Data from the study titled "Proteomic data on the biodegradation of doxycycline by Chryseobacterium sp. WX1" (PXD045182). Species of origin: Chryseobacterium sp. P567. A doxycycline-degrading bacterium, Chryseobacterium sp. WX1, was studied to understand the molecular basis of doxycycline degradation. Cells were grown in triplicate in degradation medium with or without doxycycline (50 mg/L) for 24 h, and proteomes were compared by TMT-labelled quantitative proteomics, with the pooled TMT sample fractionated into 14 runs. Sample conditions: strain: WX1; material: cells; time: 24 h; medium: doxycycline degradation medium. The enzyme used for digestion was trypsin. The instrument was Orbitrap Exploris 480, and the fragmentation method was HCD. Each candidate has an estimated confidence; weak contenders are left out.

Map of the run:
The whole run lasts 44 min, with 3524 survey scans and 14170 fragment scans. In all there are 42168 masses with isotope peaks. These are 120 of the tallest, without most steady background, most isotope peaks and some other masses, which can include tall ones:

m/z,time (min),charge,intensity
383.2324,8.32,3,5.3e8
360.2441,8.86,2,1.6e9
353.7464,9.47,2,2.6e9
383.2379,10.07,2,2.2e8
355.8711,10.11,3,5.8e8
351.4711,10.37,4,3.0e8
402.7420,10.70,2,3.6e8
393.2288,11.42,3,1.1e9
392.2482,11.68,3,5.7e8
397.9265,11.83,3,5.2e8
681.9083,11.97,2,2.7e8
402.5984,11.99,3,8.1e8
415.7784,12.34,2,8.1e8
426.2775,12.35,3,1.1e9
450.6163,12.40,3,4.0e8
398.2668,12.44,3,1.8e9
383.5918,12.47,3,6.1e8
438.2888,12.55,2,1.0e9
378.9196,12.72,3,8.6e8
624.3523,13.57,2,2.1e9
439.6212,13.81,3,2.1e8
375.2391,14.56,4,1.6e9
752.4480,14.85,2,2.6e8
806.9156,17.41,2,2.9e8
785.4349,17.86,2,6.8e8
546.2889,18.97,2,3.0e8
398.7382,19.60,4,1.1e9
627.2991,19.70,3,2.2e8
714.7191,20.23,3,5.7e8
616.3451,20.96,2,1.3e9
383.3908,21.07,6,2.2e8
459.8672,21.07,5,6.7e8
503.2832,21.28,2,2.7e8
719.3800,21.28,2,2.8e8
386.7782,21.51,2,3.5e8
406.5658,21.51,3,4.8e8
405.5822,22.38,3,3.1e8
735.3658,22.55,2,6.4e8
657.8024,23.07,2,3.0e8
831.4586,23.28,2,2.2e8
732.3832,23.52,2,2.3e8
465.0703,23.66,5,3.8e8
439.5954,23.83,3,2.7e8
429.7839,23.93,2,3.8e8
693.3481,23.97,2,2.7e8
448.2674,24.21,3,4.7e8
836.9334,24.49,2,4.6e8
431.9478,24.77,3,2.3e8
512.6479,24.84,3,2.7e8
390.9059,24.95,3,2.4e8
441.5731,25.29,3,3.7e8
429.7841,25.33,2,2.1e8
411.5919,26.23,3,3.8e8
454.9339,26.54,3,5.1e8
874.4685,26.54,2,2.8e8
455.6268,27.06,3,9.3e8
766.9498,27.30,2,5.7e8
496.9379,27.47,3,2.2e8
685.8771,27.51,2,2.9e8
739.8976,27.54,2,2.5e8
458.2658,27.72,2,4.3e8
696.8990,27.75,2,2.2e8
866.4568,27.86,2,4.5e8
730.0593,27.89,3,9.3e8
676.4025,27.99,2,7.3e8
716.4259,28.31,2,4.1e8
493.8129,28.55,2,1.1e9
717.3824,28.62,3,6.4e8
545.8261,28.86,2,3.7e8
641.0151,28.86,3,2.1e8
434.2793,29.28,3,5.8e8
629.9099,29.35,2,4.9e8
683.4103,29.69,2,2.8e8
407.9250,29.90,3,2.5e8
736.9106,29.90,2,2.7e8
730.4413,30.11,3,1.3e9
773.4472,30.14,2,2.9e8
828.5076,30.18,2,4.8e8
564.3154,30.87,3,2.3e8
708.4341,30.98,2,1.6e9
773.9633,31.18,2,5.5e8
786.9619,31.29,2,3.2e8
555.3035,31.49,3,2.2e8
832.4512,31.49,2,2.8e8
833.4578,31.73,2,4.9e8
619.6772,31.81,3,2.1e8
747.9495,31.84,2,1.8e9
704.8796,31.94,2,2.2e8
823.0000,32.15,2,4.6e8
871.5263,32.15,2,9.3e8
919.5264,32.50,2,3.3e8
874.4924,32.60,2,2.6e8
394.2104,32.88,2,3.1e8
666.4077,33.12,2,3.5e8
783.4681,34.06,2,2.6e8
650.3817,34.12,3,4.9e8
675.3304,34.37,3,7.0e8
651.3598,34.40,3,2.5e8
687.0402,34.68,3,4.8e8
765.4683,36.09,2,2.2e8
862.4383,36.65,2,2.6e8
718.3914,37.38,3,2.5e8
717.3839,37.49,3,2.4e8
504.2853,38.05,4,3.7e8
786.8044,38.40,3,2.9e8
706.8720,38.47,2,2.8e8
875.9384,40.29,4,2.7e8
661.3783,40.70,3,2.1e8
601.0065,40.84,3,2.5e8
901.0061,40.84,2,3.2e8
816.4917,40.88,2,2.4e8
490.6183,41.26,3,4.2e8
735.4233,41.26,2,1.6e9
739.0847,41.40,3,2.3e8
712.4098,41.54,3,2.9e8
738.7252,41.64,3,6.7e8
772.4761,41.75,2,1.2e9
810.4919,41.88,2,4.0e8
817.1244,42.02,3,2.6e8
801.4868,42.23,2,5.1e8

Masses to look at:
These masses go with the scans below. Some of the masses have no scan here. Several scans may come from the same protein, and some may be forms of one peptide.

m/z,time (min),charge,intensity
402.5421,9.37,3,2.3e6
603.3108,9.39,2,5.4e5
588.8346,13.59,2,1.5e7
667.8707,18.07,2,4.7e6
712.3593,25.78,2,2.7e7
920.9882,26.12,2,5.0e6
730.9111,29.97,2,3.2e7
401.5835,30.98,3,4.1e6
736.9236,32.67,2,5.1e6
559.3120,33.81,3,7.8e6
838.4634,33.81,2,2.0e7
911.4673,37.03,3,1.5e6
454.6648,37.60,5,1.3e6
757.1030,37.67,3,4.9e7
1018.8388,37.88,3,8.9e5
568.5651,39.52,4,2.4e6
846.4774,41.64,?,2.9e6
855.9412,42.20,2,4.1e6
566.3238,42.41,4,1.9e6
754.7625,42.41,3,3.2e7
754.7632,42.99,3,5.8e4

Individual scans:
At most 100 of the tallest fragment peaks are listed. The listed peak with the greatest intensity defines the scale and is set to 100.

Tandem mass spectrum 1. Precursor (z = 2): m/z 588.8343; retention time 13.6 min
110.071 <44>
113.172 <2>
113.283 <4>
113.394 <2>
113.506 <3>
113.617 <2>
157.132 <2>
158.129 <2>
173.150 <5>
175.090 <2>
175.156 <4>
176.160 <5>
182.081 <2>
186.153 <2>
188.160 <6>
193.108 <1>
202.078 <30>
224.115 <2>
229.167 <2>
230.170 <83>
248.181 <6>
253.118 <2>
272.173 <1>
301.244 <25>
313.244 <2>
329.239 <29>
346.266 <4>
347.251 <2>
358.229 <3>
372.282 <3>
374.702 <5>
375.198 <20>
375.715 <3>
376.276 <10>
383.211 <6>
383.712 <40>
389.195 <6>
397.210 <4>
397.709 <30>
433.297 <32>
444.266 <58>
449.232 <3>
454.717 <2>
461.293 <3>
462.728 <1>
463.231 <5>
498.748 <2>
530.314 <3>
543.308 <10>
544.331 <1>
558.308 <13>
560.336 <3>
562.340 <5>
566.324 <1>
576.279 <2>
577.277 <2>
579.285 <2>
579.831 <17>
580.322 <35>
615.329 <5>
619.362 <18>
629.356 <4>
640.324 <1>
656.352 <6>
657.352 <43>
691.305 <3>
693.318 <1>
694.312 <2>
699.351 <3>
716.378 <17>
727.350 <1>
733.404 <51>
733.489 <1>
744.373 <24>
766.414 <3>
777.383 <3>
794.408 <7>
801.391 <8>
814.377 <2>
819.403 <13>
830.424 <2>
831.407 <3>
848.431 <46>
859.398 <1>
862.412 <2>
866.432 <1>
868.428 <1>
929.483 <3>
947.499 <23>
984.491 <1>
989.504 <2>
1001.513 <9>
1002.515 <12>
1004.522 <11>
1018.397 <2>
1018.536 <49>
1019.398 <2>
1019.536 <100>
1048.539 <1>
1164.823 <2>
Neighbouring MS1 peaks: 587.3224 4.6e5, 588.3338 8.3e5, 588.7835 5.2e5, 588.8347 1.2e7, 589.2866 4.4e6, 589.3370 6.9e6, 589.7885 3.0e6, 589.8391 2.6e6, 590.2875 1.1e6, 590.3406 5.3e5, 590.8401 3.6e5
Peak labels: 376.276 y1 +K[+229.1629] | 433.297 y2 +G | 562.340 y3 +E | 619.362 y4 +G | 733.404 y5 +N | 848.431 y6 +D | 329.239 b1 +[+229.1629]-V | 444.266 b2 +D | 558.308 b3 +N | 615.329 b4 +G | 744.373 b5 +E | 801.391 b6 +G | 544.331 y3-H2O | 716.378 y5-NH3 | 830.424 y6-H2O | 831.407 y6-NH3 | 727.350 b5-NH3 | 301.244 a1 | 530.314 a3 | 579.831 prec-H2O^2 | 580.322 prec-NH3^2 | 230.170 intact tag
Best match: [+229.1629]-VDNGEGK[+229.1629] - 0.99
Protein: DUF1015 domain-containing protein (EU348_21265, A0A411DT80, Chryseobacterium indologenes)

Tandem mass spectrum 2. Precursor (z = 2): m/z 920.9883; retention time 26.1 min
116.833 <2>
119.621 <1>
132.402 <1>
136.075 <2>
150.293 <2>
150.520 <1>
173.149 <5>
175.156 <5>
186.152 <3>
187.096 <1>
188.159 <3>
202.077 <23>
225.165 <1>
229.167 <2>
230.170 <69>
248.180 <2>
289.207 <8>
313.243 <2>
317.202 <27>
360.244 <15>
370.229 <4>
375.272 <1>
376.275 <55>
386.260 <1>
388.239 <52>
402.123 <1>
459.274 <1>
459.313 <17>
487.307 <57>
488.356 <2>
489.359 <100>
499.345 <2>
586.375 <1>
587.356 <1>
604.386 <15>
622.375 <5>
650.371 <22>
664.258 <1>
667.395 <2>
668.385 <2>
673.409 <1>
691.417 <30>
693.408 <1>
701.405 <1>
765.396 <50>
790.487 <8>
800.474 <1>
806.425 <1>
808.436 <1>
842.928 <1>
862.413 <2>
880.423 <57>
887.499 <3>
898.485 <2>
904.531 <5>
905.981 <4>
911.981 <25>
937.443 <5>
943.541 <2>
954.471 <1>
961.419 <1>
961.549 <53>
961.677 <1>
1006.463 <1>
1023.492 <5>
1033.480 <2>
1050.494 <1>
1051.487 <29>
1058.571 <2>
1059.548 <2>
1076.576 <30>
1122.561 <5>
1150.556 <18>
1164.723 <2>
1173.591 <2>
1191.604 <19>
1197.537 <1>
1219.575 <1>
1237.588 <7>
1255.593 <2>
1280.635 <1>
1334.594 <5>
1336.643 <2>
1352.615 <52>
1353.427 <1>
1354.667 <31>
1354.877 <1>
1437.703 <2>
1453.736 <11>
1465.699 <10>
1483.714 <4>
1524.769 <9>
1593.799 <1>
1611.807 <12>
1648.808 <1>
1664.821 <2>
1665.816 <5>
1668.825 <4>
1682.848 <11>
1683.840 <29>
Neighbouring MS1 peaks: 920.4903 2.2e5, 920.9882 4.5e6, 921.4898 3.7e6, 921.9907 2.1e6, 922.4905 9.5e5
Peak labels: 376.275 y1 +K[+229.1629] | 489.359 y2 +I | 604.386 y3 +D | 691.417 y4 +S | 790.487 y5 +V | 904.531 y6 +N | 961.549 y7 +G | 1076.576 y8 +D | 1191.604 y9 +D | 1354.667 y10 +Y | 1453.736 y11 +V | 1524.769 y12 +A | 317.202 b1 +[+229.1629]-S | 388.239 b2 +A | 487.307 b3 +V | 650.371 b4 +Y | 765.396 b5 +D | 880.423 b6 +D | 937.443 b7 +G | 1051.487 b8 +N | 1150.556 b9 +V | 1237.588 b10 +S | 1352.615 b11 +D | 1465.699 b12 +I | 586.375 y3-H2O | 587.356 y3-NH3 | 673.409 y4-H2O | 887.499 y6-NH3 | 943.541 y7-H2O | 1058.571 y8-H2O | 1059.548 y8-NH3 | 1173.591 y9-H2O | 370.229 b2-H2O | 862.413 b6-H2O | 1033.480 b8-H2O | 1219.575 b10-H2O | 1334.594 b11-H2O | 289.207 a1 | 360.244 a2 | 459.313 a3 | 622.375 a4 | 1023.492 a8 | 1122.561 a9 | 1437.703 a12 | 911.981 prec-H2O^2 | 402.123 internal DDGN | 136.075 immonium Y | 230.170 intact tag
Best match: [+229.1629]-SAVYDDGNVSDIK[+229.1629] - 0.99
Protein: TonB-dependent receptor (EU348_00040, A0A411DH30, Chryseobacterium indologenes)

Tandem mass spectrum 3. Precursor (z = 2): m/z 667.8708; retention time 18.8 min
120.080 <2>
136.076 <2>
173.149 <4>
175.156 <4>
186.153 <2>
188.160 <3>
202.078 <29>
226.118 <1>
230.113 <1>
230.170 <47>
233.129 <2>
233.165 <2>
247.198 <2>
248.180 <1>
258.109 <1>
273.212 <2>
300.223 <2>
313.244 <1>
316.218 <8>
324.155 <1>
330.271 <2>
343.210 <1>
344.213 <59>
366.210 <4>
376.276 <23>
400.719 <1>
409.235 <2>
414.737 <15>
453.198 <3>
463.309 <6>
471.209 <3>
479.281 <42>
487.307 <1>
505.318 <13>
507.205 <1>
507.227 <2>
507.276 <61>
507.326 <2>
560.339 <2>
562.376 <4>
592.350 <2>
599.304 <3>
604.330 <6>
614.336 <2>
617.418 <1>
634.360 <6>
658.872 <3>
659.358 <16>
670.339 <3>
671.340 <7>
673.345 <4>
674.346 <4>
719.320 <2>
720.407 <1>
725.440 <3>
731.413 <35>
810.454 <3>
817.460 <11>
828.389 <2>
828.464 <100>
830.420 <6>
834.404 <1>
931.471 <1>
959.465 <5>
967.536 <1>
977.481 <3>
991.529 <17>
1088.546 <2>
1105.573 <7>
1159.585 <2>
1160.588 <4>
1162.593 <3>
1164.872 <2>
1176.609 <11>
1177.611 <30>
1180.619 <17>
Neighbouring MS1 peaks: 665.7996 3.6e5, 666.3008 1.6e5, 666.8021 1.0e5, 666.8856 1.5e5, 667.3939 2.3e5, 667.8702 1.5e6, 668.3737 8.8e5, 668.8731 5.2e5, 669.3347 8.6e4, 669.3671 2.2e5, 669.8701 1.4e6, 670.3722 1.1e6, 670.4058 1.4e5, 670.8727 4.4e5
Peak labels: 376.276 y1 +K[+229.1629] | 505.318 y2 +E | 634.360 y3 +E | 731.413 y4 +P | 366.210 y4^2 | 828.464 y5 +P | 414.737 y5^2 | 991.529 y6 +Y | 344.213 b1 +[+229.1629]-N | 507.276 b2 +Y | 604.330 b3 +P | 830.420 b5 +PE | 959.465 b6 +E | 487.307 y2-H2O | 810.454 y5-H2O | 316.218 a1 | 479.281 a2 | 931.471 a6 | 658.872 prec-H2O^2 | 659.358 prec-NH3^2 | 324.155 internal PPE | 453.198 internal PPEE | 136.076 immonium Y | 230.170 intact tag
Best match: [+229.1629]-NYPPEEK[+229.1629] - 0.90
Protein: TonB-dependent receptor (EU348_00040, A0A411DH30, Chryseobacterium indologenes)

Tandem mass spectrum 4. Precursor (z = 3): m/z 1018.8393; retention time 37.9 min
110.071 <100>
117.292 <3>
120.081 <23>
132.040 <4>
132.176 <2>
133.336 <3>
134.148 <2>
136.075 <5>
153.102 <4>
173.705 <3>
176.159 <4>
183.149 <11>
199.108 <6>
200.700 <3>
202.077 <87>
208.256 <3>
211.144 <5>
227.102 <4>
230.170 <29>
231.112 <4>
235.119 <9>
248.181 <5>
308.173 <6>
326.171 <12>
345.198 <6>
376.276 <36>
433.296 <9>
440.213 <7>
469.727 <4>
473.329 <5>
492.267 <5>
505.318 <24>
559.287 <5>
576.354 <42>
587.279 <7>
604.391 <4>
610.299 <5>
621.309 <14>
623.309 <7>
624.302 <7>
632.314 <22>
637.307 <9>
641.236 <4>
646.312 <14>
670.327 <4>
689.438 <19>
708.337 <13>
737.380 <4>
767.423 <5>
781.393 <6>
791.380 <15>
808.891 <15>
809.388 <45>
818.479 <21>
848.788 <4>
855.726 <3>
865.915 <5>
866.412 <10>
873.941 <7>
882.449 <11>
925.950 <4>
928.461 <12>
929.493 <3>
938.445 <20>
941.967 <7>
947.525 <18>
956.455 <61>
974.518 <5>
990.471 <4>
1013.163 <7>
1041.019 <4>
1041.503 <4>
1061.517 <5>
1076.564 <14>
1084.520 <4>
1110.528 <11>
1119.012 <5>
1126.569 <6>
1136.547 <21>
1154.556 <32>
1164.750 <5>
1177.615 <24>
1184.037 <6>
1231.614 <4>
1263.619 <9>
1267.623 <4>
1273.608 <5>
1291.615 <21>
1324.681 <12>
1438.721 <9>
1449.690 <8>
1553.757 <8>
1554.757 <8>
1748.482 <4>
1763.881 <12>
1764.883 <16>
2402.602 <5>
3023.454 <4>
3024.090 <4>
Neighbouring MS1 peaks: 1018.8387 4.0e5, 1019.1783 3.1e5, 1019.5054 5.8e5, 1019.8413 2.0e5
Peak labels: 376.276 y1 +K[+229.1629] | 505.318 y2 +E | 576.354 y3 +A | 689.438 y4 +I | 818.479 y5 +E | 947.525 y6 +E | 1076.564 y7 +Q[+0.9840] | 1177.615 y8 +T | 1324.681 y9 +F | 1438.721 y10 +N | 1553.757 y11 +D | 1763.881 y13 +PL | 882.449 y13^2 | 345.198 b1 +[+229.1629]-D | 492.267 b2 +F | 621.309 b3 +E | 708.337 b4 +S | 809.388 b5 +T | 956.455 b6 +F | 1154.556 b8 +PT | 1291.615 b9 +H | 646.312 b9^2 | 808.891 b12^2 +PLD | 865.915 b13^2 +N | 1119.012 b17^2 | 873.941 y13-NH3^2 | 941.967 y14-H2O^2 | 1041.019 y16-H2O^2 | 1041.503 y16-NH3^2 | 791.380 b5-H2O | 938.445 b6-H2O | 1136.547 b8-H2O | 1273.608 b9-H2O | 637.307 b9-H2O^2 | 781.393 a5 | 928.461 a6 | 1263.619 a9 | 1013.163 prec-NH3^3 | 183.149 internal PL-CO | 199.108 internal PT | 211.144 internal PL | 235.119 internal HP | 326.171 internal PLD | 440.213 internal PLDN | 587.279 internal PLDNF | 110.071 immonium H | 120.081 immonium F | 230.170 intact tag | 1554.757 y11+i | 1764.883 y13+i
Best match: [+229.1629]-DFESTFPTHPLDNFTQ[+0.9840]EEIAEK[+229.1629] - 0.99
Protein: DUF1015 domain-containing protein (EU348_21265, A0A411DT80, Chryseobacterium indologenes)

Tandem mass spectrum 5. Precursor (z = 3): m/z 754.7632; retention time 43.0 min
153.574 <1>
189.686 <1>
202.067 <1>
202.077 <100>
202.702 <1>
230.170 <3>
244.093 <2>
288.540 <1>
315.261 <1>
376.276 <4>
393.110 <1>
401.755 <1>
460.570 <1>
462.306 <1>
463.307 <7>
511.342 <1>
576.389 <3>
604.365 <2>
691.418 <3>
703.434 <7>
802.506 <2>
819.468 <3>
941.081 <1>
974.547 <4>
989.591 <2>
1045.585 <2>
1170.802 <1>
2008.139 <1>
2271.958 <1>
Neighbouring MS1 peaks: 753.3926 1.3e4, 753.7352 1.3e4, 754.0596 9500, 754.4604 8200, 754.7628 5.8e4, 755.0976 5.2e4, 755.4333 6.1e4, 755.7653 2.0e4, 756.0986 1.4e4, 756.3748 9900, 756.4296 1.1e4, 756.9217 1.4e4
Peak labels: 376.276 y1 +K[+229.1629] | 463.307 y2 +S | 576.389 y3 +I | 691.418 y4 +D | 819.468 y5 +Q | 989.591 y7 +GL | 604.365 b3 +[+229.1629]-LFN | 703.434 b4 +V | 802.506 b5 +V | 974.547 b7 +GD | 1045.585 b8 +A | 315.261 a1 | 244.093 internal GDA | 230.170 intact tag
Best match: [+229.1629]-LFNVVGDAIDGLQDISK[+229.1629] - 0.85; anything else - 0.15
Protein: ATP synthase subunit beta (atpD, A0A411DN17, Chryseobacterium indologenes)

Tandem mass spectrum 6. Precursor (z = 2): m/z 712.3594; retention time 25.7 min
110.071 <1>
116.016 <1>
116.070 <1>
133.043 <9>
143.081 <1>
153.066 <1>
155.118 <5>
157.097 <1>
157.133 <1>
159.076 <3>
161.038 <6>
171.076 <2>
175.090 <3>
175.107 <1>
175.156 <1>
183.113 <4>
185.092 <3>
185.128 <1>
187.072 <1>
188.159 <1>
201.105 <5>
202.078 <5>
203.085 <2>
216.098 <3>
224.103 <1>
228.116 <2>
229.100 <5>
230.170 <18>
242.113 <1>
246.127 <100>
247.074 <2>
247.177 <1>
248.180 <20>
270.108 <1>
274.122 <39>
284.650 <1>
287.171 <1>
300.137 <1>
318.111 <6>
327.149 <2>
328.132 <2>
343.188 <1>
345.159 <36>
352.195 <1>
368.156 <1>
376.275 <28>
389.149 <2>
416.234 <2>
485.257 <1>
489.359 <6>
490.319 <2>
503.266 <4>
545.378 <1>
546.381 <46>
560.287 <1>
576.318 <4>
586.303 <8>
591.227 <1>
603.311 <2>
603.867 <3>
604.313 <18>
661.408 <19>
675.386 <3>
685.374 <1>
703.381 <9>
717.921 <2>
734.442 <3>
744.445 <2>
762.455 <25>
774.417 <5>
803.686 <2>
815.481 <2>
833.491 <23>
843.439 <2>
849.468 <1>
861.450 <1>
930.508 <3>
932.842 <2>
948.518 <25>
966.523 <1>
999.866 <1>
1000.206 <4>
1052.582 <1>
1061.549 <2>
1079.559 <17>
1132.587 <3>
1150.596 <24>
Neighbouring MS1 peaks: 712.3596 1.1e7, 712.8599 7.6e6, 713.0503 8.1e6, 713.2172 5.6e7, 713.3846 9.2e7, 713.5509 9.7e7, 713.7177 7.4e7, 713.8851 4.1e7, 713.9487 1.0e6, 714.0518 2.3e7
Peak labels: 376.275 y1 +K[+229.1629] | 489.359 y2 +L | 546.381 y3 +G | 661.408 y4 +D | 762.455 y5 +T | 833.491 y6 +A | 948.518 y7 +D | 1079.559 y8 +M | 1150.596 y9 +A | 274.122 b2 +C[+57.0215]I | 345.159 b3 +A | 591.227 b5 +MD | 744.445 y5-H2O | 815.481 y6-H2O | 930.508 y7-H2O | 1061.549 y8-H2O | 1132.587 y9-H2O | 327.149 b3-H2O | 133.043 a1 | 246.127 a2 | 157.133 internal IA-CO | 159.076 internal DA-CO | 175.090 internal AM-CO | 185.128 internal IA | 187.072 internal DA | 203.085 internal AM | 247.074 internal MD | 318.111 internal AMD | 389.149 internal AMDA | 230.170 intact tag
Best match: C[+57.0215]IAMDATDGLK[+229.1629] - 0.99
Protein: ATP synthase subunit beta (atpD, A0A411DN17, Chryseobacterium indologenes)

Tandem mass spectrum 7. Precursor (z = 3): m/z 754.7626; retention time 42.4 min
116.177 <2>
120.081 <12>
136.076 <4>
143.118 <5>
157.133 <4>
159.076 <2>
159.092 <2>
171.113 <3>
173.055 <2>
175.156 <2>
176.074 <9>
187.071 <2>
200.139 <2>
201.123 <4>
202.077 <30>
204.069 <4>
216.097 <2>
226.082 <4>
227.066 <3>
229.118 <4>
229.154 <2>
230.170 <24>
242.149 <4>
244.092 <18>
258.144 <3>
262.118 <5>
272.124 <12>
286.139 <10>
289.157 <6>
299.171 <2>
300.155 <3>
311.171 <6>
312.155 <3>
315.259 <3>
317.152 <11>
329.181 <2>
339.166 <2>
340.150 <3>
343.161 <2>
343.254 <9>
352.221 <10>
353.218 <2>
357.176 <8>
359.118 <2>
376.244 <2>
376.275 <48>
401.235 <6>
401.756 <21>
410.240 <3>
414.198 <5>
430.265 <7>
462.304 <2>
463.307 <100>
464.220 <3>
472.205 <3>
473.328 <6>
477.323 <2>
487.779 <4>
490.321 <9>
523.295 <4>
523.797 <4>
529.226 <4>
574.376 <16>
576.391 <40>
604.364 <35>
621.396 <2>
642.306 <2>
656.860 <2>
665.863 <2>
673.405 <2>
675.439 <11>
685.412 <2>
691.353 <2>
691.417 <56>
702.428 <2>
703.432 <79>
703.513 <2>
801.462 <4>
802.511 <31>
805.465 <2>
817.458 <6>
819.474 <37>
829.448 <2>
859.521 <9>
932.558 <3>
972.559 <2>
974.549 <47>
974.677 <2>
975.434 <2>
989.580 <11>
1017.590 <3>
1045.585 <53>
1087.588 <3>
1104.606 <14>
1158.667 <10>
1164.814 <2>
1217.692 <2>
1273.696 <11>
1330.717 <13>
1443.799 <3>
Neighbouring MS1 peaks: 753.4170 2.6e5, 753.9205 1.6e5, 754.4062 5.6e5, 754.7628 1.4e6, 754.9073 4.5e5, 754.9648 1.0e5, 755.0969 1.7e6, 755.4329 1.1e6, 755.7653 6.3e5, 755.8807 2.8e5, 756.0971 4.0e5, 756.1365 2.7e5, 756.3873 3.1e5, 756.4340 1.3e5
Same precursor as scan 5. Recurring here: scan 5's b7, b8, y1, y2, y3, y4, y5 and y7.
Peak labels: 376.275 y1 +K[+229.1629] | 463.307 y2 +S | 576.391 y3 +I | 691.417 y4 +D | 819.474 y5 +Q | 410.240 y5^2 | 932.558 y6 +L | 989.580 y7 +G | 1104.606 y8 +D | 1217.692 y9 +I | 343.254 b1 +[+229.1629]-L | 490.321 b2 +F | 604.364 b3 +N | 703.432 b4 +V | 859.521 b6 +VG | 974.549 b7 +D | 1045.585 b8 +A | 1158.667 b9 +I | 1273.696 b10 +D | 1330.717 b11 +G | 1443.799 b12 +L | 673.405 y4-H2O | 801.462 y5-H2O | 401.235 y5-H2O^2 | 972.559 y7-NH3 | 1087.588 y8-NH3 | 315.259 a1 | 675.439 a4 | 1017.590 a8 | 143.118 internal GL-CO | 159.076 internal DA-CO | 171.113 internal GL | 173.055 internal GD | 187.071 internal DA | 201.123 internal IS | 216.097 internal QD-CO | 229.118 internal ID | 242.149 internal LQ | 244.092 internal QD | 262.118 internal FN | 272.124 internal VGD | 286.139 internal IDG | 299.171 internal GLQ | 300.155 internal DAI | 343.161 internal VGDA | 357.176 internal LQD | 414.198 internal DGLQ | 120.081 immonium F | 230.170 intact tag
Best match: [+229.1629]-LFNVVGDAIDGLQDISK[+229.1629] - 0.99
Protein: ATP synthase subunit beta (atpD, A0A411DN17, Chryseobacterium indologenes)

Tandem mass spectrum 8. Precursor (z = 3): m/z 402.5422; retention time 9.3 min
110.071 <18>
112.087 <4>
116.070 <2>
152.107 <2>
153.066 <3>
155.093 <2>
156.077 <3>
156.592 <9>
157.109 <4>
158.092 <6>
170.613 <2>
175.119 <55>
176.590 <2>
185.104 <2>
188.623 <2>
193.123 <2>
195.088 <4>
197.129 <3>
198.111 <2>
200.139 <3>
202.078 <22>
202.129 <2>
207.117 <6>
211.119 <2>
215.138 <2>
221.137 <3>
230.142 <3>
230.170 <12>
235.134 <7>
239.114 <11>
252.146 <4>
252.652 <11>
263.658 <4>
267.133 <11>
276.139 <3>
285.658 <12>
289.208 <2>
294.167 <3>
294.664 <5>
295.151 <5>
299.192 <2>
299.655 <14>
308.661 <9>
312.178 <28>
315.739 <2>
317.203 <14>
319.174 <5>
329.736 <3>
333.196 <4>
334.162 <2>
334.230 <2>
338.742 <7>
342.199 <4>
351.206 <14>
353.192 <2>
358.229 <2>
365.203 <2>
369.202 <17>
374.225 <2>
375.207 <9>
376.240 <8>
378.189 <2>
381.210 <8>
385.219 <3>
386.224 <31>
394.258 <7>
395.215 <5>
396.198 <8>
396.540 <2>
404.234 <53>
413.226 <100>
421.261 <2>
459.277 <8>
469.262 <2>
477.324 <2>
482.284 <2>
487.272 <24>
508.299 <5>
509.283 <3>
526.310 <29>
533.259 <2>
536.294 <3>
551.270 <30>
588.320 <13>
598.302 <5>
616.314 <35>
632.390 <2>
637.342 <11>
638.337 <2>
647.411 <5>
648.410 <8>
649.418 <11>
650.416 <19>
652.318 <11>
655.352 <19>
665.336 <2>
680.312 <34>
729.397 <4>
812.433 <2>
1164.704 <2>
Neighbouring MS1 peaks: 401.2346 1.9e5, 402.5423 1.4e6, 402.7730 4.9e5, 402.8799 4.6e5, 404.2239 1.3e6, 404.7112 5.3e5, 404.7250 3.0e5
Peak labels: 175.119 y1 +R | 312.178 y2 +H | 156.592 y2^2 | 413.226 y3 +T | 207.117 y3^2 | 526.310 y4 +L | 263.658 y4^2 | 655.352 y5 +E | 317.203 b1 +[+229.1629]-S | 404.234 b2 +S | 551.270 b3 +M[+15.9949] | 680.312 b4 +E | 157.109 y1-H2O | 158.092 y1-NH3 | 294.167 y2-H2O | 295.151 y2-NH3 | 395.215 y3-H2O | 396.198 y3-NH3 | 198.111 y3-H2O^2 | 508.299 y4-H2O | 509.283 y4-NH3 | 637.342 y5-H2O | 319.174 y5-H2O^2 | 386.224 b2-H2O | 487.272 b3-CH4SO | 533.259 b3-H2O | 616.314 b4-CH4SO | 729.397 b5-CH4SO | 289.208 a1 | 376.240 a2 | 652.318 a4 | 381.210 prec-CH4SO^3 | 396.540 prec-H2O^3 | 197.129 internal LT-H2O | 211.119 internal TH-CO | 215.138 internal LT | 239.114 internal TH | 110.071 immonium H | 112.087 immonium R-NH3 | 230.170 intact tag
Best match: [+229.1629]-SSM[+15.9949]ELTHR - 0.99
Protein: Queuine tRNA-ribosyltransferase (tgt, A0A1Z3W6U7, Chryseobacterium indologenes)

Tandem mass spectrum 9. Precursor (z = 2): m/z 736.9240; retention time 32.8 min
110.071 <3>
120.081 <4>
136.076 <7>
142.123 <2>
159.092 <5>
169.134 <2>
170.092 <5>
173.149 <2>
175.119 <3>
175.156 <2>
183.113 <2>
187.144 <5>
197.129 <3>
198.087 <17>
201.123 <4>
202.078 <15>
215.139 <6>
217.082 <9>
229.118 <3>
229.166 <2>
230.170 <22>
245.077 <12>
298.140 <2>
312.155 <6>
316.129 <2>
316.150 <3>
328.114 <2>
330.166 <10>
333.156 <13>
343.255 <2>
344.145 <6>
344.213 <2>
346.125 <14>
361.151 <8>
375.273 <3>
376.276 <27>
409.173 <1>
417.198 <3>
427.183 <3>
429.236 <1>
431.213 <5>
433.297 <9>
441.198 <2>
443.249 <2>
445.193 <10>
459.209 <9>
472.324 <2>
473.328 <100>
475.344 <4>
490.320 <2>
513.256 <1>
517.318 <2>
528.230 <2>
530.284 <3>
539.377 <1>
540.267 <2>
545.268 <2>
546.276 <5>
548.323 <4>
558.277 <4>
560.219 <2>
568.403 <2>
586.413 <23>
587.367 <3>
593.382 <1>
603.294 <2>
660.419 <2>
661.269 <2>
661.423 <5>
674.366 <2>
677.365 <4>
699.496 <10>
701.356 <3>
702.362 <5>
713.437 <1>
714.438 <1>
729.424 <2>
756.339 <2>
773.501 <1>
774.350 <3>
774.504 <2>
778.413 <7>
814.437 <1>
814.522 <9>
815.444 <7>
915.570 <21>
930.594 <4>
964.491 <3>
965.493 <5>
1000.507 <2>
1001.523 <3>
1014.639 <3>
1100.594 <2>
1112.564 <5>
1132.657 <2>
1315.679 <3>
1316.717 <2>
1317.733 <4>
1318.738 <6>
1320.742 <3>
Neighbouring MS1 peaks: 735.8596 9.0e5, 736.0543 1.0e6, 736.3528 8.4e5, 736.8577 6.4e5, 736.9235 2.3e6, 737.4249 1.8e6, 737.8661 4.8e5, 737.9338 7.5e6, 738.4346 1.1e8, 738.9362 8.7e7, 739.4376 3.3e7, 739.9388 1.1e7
Peak labels: 376.276 y1 +K[+229.1629] | 473.328 y2 +P | 586.413 y3 +L | 699.496 y4 +I | 814.522 y5 +D | 915.570 y6 +T | 1014.639 y7 +V | 215.139 b2 +IT | 330.166 b3 +D | 459.209 b4 +E | 558.277 b5 +V | 774.350 b7 +TD | 568.403 y3-H2O | 197.129 b2-H2O | 312.155 b3-H2O | 441.198 b4-H2O | 540.267 b5-H2O | 756.339 b7-H2O | 187.144 a2 | 431.213 a4 | 530.284 a5 | 183.113 internal VT-H2O | 201.123 internal VT | 217.082 internal TD | 229.118 internal EV | 245.077 internal DE | 298.140 internal VTD-H2O | 316.150 internal VTD | 328.114 internal TDE-H2O | 344.145 internal DEV | 346.125 internal TDE | 429.236 internal VTDI | 443.249 internal TDIL | 445.193 internal TDEV | 230.170 intact tag
Best match: ITDEVTDILPK[+229.1629] - 0.99
Protein: Queuine tRNA-ribosyltransferase (tgt, A0A1Z3W6U7, Chryseobacterium indologenes)

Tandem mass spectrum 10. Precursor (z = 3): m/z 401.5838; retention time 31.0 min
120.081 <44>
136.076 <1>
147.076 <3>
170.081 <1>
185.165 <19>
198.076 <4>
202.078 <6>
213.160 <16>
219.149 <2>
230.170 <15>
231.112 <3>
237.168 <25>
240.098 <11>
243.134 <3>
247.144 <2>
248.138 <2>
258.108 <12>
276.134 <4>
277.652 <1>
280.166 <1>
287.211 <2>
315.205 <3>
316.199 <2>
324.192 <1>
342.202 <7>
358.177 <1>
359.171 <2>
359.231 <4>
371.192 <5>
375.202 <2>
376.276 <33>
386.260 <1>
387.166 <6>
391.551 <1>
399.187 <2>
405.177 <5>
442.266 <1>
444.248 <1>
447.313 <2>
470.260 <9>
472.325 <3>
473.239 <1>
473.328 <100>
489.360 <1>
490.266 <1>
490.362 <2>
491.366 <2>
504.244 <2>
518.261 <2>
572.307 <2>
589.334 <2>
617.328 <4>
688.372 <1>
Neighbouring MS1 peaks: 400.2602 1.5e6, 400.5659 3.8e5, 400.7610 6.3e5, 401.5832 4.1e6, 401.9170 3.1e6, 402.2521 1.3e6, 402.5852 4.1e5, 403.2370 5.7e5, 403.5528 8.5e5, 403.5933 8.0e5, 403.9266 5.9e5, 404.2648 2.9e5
Peak labels: 376.276 y1 +K[+229.1629] | 473.328 y2 +P | 237.168 y2^2 | 213.160 b2 +VI | 342.202 b3 +E | 470.260 b4 +Q | 617.328 b5 +F | 324.192 b3-H2O | 185.165 a2 | 442.266 a4 | 589.334 a5 | 240.098 internal EQ-H2O | 243.134 internal IE | 248.138 internal QF-CO | 258.108 internal EQ | 276.134 internal QF | 371.192 internal IEQ | 387.166 internal EQF-H2O | 405.177 internal EQF | 518.261 internal IEQF | 120.081 immonium F | 230.170 intact tag
Best match: VIEQFLPK[+229.1629] - 0.98
Protein: GatB/YqeY domain-containing protein (EU348_19545, A0A411DSA0, Chryseobacterium indologenes)

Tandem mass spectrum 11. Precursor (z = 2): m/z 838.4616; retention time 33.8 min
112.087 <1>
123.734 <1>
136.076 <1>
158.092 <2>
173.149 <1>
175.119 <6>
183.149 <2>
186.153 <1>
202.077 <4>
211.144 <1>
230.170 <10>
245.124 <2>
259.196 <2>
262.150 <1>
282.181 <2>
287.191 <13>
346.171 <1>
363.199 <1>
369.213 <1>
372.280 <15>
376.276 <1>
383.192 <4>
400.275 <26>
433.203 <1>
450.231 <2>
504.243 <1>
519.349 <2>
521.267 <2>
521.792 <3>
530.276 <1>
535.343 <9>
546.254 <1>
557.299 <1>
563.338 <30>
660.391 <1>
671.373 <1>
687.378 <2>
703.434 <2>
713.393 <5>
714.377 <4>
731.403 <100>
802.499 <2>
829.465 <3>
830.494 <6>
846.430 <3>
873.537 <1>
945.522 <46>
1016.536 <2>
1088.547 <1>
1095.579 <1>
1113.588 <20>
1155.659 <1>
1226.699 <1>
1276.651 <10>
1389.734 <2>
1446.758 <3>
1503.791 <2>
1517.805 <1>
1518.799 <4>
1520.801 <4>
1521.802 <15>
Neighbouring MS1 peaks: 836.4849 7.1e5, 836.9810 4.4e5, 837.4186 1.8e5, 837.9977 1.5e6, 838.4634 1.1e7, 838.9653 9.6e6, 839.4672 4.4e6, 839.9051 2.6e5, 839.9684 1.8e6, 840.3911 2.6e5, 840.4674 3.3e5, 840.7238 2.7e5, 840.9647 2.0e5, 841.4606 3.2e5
Peak labels: 175.119 y1 +R | 262.150 y2 +S | 363.199 y3 +T | 450.231 y4 +S | 521.267 y5 +A | 731.403 y7 +PL | 846.430 y8 +D | 1016.536 y10 +AV | 1113.588 y11 +P | 557.299 y11^2 | 1276.651 y12 +Y | 1389.734 y13 +I | 287.191 b1 +[+229.1629]-G | 400.275 b2 +I | 563.338 b3 +Y | 660.391 b4 +P | 830.494 b6 +AV | 945.522 b7 +D | 1155.659 b9 +PL | 1226.699 b10 +A | 158.092 y1-NH3 | 245.124 y2-NH3 | 346.171 y3-NH3 | 433.203 y4-NH3 | 504.243 y5-NH3 | 713.393 y7-H2O | 714.377 y7-NH3 | 1095.579 y11-H2O | 259.196 a1 | 372.280 a2 | 535.343 a3 | 802.499 a6 | 829.465 prec-H2O^2 | 183.149 internal PL-CO | 211.144 internal PL | 282.181 internal PLA | 369.213 internal PLAS | 383.192 internal PAVD | 112.087 immonium R-NH3 | 136.076 immonium Y | 230.170 intact tag
Best match: [+229.1629]-GIYPAVDPLASTSR - 0.99
Protein: ATP synthase subunit beta (atpD, A0A411DN17, Chryseobacterium indologenes)

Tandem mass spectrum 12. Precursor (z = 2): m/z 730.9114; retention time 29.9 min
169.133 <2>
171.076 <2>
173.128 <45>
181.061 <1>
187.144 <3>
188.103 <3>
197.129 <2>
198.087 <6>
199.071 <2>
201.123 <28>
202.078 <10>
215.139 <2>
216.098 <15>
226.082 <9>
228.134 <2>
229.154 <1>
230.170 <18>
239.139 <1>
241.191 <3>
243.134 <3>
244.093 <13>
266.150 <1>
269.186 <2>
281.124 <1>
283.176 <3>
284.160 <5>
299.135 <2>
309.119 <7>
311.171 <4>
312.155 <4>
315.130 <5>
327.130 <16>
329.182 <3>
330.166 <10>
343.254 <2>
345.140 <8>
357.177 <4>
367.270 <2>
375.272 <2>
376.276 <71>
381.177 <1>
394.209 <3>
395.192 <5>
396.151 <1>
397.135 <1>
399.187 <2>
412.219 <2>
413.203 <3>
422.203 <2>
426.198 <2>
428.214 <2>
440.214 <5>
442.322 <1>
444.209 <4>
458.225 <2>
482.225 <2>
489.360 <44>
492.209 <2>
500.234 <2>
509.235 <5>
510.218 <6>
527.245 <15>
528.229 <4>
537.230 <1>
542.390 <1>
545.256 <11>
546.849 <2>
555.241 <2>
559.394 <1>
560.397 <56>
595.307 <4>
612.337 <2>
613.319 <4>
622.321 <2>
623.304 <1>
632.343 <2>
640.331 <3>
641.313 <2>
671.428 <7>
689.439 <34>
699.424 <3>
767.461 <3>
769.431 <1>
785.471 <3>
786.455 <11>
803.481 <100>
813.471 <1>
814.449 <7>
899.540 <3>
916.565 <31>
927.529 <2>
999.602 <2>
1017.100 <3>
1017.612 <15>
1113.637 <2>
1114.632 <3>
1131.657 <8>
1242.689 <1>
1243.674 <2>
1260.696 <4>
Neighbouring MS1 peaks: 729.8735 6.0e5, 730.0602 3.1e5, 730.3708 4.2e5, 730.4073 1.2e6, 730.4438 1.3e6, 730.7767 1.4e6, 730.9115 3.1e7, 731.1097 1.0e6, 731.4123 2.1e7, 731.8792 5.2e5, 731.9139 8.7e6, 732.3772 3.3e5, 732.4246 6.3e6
Peak labels: 376.276 y1 +K[+229.1629] | 489.360 y2 +I | 560.397 y3 +A | 689.439 y4 +E | 803.481 y5 +N | 916.565 y6 +I | 1017.612 y7 +T | 1131.657 y8 +N | 1260.696 y9 +E | 201.123 b2 +SL | 330.166 b3 +E | 444.209 b4 +N | 545.256 b5 +T | 542.390 y3-H2O | 671.428 y4-H2O | 785.471 y5-H2O | 786.455 y5-NH3 | 899.540 y6-NH3 | 999.602 y7-H2O | 1113.637 y8-H2O | 1114.632 y8-NH3 | 1242.689 y9-H2O | 1243.674 y9-NH3 | 312.155 b3-H2O | 426.198 b4-H2O | 527.245 b5-H2O | 528.229 b5-NH3 | 640.331 b6-H2O | 641.313 b6-NH3 | 173.128 a2 | 187.144 internal TI-CO | 188.103 internal NT-CO | 197.129 internal TI-H2O | 198.087 internal NT-H2O | 215.139 internal TI | 216.098 internal NT | 226.082 internal EN-H2O | 228.134 internal IN | 243.134 internal LE | 244.093 internal EN | 311.171 internal NTI-H2O | 315.130 internal NEA | 327.130 internal ENT-H2O | 329.182 internal NTI | 345.140 internal ENT | 357.177 internal LEN | 428.214 internal INEA | 458.225 internal LENT | 230.170 intact tag
Best match: SLENTINEAIK[+229.1629] - 0.99
Protein: GatB/YqeY domain-containing protein (EU348_19545, A0A411DSA0, Chryseobacterium indologenes)

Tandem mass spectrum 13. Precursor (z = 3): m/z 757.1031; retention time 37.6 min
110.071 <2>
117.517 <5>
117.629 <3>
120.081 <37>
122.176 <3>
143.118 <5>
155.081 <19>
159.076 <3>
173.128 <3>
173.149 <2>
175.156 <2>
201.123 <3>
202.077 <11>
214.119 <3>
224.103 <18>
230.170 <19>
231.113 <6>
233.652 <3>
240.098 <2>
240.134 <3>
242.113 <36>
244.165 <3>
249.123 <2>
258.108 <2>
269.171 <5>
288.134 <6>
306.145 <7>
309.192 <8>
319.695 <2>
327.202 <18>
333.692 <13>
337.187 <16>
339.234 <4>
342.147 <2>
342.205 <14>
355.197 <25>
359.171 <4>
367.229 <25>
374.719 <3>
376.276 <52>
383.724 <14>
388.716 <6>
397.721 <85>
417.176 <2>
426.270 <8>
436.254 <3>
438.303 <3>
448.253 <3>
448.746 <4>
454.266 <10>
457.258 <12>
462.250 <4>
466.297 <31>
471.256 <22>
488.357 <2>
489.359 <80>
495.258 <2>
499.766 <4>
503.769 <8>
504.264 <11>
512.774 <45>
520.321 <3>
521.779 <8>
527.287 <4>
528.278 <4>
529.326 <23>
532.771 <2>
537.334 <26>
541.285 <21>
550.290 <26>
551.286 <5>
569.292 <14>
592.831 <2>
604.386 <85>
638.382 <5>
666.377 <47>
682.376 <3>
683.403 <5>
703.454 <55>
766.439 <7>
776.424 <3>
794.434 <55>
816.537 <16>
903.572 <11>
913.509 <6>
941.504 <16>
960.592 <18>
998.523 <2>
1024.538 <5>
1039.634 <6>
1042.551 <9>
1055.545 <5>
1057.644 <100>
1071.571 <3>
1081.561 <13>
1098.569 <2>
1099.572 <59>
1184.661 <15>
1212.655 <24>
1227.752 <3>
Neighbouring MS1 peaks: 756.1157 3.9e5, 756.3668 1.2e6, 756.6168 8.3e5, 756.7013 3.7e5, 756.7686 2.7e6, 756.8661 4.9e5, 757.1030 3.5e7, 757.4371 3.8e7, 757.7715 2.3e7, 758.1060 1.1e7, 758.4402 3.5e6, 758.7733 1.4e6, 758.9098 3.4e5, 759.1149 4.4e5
Peak labels: 376.276 y1 +K[+229.1629] | 489.359 y2 +I | 604.386 y3 +D | 703.454 y4 +V | 816.537 y5 +L | 903.572 y6 +S | 960.592 y7 +G | 1057.644 y8 +P | 529.326 y8^2 | 1227.752 y10 +GI | 367.229 b1 +[+229.1629]-H | 466.297 b2 +V | 233.652 b2^2 | 537.334 b3 +A | 269.171 b3^2 | 666.377 b4 +E | 333.692 b4^2 | 794.434 b5 +Q | 397.721 b5^2 | 941.504 b6 +F | 471.256 b6^2 | 1042.551 b7 +T | 521.779 b7^2 | 1099.572 b8 +G | 550.290 b8^2 | 1212.655 b9 +I | 1039.634 y8-H2O | 520.321 y8-H2O^2 | 776.424 b5-H2O | 388.716 b5-H2O^2 | 462.250 b6-H2O^2 | 1024.538 b7-H2O | 512.774 b7-H2O^2 | 1081.561 b8-H2O | 541.285 b8-H2O^2 | 339.234 a1 | 438.303 a2 | 638.382 a4 | 766.439 a5 | 913.509 a6 | 1071.571 a8 | 1184.661 a9 | 155.081 internal PG | 159.076 internal TG | 173.128 internal SL-CO | 201.123 internal SL | 224.103 internal PGS-H2O | 231.113 internal FT-H2O | 240.098 internal EQ-H2O | 242.113 internal PGS | 249.123 internal FT | 258.108 internal EQ | 288.134 internal FTG-H2O | 306.145 internal FTG | 355.197 internal IPGS | 454.266 internal PGSLV | 569.292 internal PGSLVD | 110.071 immonium H | 120.081 immonium F | 230.170 intact tag
Best match: [+229.1629]-HVAEQFTGIPGSLVDIK[+229.1629] - 0.99
Protein: ATP synthase subunit beta (atpD, A0A411DN17, Chryseobacterium indologenes)

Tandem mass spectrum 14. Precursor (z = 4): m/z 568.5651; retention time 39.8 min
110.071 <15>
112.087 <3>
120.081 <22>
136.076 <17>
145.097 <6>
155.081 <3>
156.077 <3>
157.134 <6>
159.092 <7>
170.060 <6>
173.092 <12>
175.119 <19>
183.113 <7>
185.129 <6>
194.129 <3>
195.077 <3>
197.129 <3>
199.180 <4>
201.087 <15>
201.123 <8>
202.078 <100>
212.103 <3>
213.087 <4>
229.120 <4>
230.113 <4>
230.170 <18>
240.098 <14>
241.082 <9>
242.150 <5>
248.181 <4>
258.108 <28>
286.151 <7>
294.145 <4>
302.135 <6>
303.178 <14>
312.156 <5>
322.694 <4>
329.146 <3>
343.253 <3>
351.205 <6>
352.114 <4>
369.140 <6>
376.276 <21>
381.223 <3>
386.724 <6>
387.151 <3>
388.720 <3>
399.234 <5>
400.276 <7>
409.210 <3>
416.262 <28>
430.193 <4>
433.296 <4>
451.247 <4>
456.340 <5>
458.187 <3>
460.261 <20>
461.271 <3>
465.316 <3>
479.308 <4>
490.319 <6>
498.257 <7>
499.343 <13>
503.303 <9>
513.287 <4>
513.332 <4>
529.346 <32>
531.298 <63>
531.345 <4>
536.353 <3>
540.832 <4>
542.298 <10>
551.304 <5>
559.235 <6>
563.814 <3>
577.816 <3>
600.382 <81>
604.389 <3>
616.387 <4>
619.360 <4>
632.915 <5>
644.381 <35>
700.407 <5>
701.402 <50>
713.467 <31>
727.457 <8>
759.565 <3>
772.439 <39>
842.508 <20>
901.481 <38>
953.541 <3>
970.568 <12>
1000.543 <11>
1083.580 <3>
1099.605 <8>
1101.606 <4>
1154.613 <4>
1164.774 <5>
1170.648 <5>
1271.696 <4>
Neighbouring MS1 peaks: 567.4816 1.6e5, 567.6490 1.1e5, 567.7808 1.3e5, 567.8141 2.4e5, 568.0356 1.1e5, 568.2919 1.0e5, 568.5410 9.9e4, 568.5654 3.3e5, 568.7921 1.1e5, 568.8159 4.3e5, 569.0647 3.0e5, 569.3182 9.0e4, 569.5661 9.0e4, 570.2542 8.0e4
Peak labels: 175.119 y1 +R | 303.178 y2 +Q | 416.262 y3 +L | 529.346 y4 +I | 600.382 y5 +A | 713.467 y6 +I | 842.508 y7 +E | 970.568 y8 +Q | 1099.605 y9 +E | 1170.648 y10 +A | 1271.696 y11 +T | 460.261 b2 +[+229.1629]-TE | 531.298 b3 +A | 644.381 b4 +I | 701.402 b5 +G | 772.439 b6 +A | 901.481 b7 +E | 1000.543 b8 +V | 1101.606 b9 +T | 286.151 y2-NH3 | 399.234 y3-NH3 | 953.541 y8-NH3 | 513.287 b3-H2O | 1083.580 b9-H2O | 503.303 a3 | 616.387 a4 | 145.097 internal TA-CO | 155.081 internal TA-H2O | 157.134 internal AI-CO | 173.092 internal TA | 183.113 internal VT-H2O | 185.129 internal AI | 201.087 internal EA | 201.123 internal VT | 229.120 internal EV | 230.113 internal EQ-CO | 240.098 internal EQ-H2O | 242.150 internal LQ | 258.108 internal EQ | 302.135 internal TAE | 329.146 internal AEQ | 369.140 internal EQE-H2O | 387.151 internal EQE | 430.193 internal TAEQ | 458.187 internal AEQE | 112.087 immonium R-NH3 | 230.170 intact tag
Best match: [+229.1629]-TEAIGAEVTAEQEIAILQR - 0.99
Protein: GatB/YqeY domain-containing protein (EU348_19545, A0A411DSA0, Chryseobacterium indologenes)

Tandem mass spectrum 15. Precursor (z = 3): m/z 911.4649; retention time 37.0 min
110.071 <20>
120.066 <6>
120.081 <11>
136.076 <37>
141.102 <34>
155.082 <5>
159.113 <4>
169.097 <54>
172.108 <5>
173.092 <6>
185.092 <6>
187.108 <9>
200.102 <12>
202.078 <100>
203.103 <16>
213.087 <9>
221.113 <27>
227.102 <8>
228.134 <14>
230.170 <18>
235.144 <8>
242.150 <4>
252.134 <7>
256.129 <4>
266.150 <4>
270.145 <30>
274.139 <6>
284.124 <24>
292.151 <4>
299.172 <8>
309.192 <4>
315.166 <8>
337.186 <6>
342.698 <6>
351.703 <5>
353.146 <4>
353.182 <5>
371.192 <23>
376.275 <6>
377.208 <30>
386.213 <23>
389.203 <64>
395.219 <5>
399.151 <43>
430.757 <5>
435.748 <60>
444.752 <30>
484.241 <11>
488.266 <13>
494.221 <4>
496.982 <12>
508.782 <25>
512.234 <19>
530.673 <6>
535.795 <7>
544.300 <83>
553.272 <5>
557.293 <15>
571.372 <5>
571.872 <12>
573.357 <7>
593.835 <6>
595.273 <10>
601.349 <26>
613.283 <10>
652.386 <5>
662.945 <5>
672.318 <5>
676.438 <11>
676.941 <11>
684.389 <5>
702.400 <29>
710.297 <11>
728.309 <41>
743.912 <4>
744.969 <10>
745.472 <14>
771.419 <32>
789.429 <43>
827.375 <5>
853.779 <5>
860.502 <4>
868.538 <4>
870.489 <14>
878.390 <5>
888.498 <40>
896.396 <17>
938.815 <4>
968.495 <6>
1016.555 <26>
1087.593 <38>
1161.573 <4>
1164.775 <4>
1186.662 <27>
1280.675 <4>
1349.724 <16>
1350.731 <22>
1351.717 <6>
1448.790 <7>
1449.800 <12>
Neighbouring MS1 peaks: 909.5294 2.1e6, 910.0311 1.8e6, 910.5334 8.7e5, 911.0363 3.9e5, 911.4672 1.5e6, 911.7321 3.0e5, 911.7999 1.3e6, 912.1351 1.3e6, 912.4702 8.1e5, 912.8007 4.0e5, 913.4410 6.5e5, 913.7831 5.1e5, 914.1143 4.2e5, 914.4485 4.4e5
Peak labels: 120.066 y1 +T | 221.113 y2 +T | 292.151 y3 +A | 389.203 y4 +P | 557.293 y6 +PA | 672.318 y7 +D | 488.266 b3 +[+229.1629]-NGS | 601.349 b4 +I | 702.400 b5 +T | 789.429 b6 +S | 888.498 b7 +V | 1016.555 b8 +Q | 1087.593 b9 +A | 1186.662 b10 +V | 1349.724 b11 +Y | 1448.790 b12 +V | 203.103 y2-H2O | 274.139 y3-H2O | 371.192 y4-H2O | 684.389 b5-H2O | 771.419 b6-H2O | 870.489 b7-H2O | 573.357 a4 | 860.502 a7 | 252.134 internal PAT-H2O | 266.150 internal PAP | 270.145 internal PAT | 284.124 internal PAD | 299.172 internal VQA | 315.166 internal SVQ | 337.186 internal PAPA | 399.151 internal PADD | 512.234 internal PADDL | 613.283 internal PADDLT | 136.076 immonium Y | 230.170 intact tag | 1350.731 b11+i
Best match: [+229.1629]-NGSITSVQAVYVPADDLTDPAPATT - 0.99
Protein: ATP synthase subunit beta (atpD, A0A411DN17, Chryseobacterium indologenes)

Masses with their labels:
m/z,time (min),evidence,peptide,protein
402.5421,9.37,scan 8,[+229.1629]-SSM[+15.9949]ELTHR,tgt
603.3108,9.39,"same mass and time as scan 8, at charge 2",[+229.1629]-SSM[+15.9949]ELTHR,tgt
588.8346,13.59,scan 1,[+229.1629]-VDNGEGK[+229.1629],DUF1015 domain-containing protein (A0A411DT80)
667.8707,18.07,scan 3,[+229.1629]-NYPPEEK[+229.1629],TonB-dependent receptor (A0A411DH30)
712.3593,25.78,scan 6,C[+57.0215]IAMDATDGLK[+229.1629],atpD
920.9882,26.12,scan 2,[+229.1629]-SAVYDDGNVSDIK[+229.1629],TonB-dependent receptor (A0A411DH30)
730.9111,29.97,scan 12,SLENTINEAIK[+229.1629],GatB/YqeY domain-containing protein (A0A411DSA0)
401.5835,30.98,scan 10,VIEQFLPK[+229.1629],GatB/YqeY domain-containing protein (A0A411DSA0)
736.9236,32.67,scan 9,ITDEVTDILPK[+229.1629],tgt
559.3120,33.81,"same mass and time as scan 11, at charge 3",[+229.1629]-GIYPAVDPLASTSR,atpD
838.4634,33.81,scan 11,[+229.1629]-GIYPAVDPLASTSR,atpD
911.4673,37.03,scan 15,[+229.1629]-NGSITSVQAVYVPADDLTDPAPATT,atpD
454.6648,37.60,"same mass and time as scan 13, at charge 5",[+229.1629]-HVAEQFTGIPGSLVDIK[+229.1629],atpD
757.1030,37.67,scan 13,[+229.1629]-HVAEQFTGIPGSLVDIK[+229.1629],atpD
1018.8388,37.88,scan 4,[+229.1629]-DFESTFPTHPLDNFTQ[+0.9840]EEIAEK[+229.1629],DUF1015 domain-containing protein (A0A411DT80)
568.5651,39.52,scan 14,[+229.1629]-TEAIGAEVTAEQEIAILQR,GatB/YqeY domain-containing protein (A0A411DSA0)
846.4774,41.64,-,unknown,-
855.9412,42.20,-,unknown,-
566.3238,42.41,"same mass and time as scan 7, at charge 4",[+229.1629]-LFNVVGDAIDGLQDISK[+229.1629],atpD
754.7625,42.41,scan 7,[+229.1629]-LFNVVGDAIDGLQDISK[+229.1629],atpD
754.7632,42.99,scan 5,[+229.1629]-LFNVVGDAIDGLQDISK[+229.1629],atpD

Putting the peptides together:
- Scans 1 and 4: 2 peptides of DUF1015 domain-containing protein (EU348_21265, A0A411DT80, Chryseobacterium indologenes). These scans cover residues 15-36 and 363-369 of its 414 residues.
- Scans 2 and 3: 2 peptides of TonB-dependent receptor (EU348_00040, A0A411DH30, Chryseobacterium indologenes). These scans cover residues 53-59 and 432-444 of its 587 residues.
- Scans 5, 6, 7, 11, 13 and 15: 5 peptides of ATP synthase subunit beta (atpD, A0A411DN17, Chryseobacterium indologenes). These scans cover residues 59-69, 93-109, 325-349, 367-380 and 443-459 of its 502 residues.
- Scans 8 and 9: 2 peptides of Queuine tRNA-ribosyltransferase (tgt, A0A1Z3W6U7, Chryseobacterium indologenes). These scans cover residues 160-167 and 234-244 of its 376 residues.
- Scans 10, 12 and 14: 3 peptides of GatB/YqeY domain-containing protein (EU348_19545, A0A411DSA0, Chryseobacterium indologenes). These scans cover residues 2-12, 38-56 and 86-93 of its 148 residues.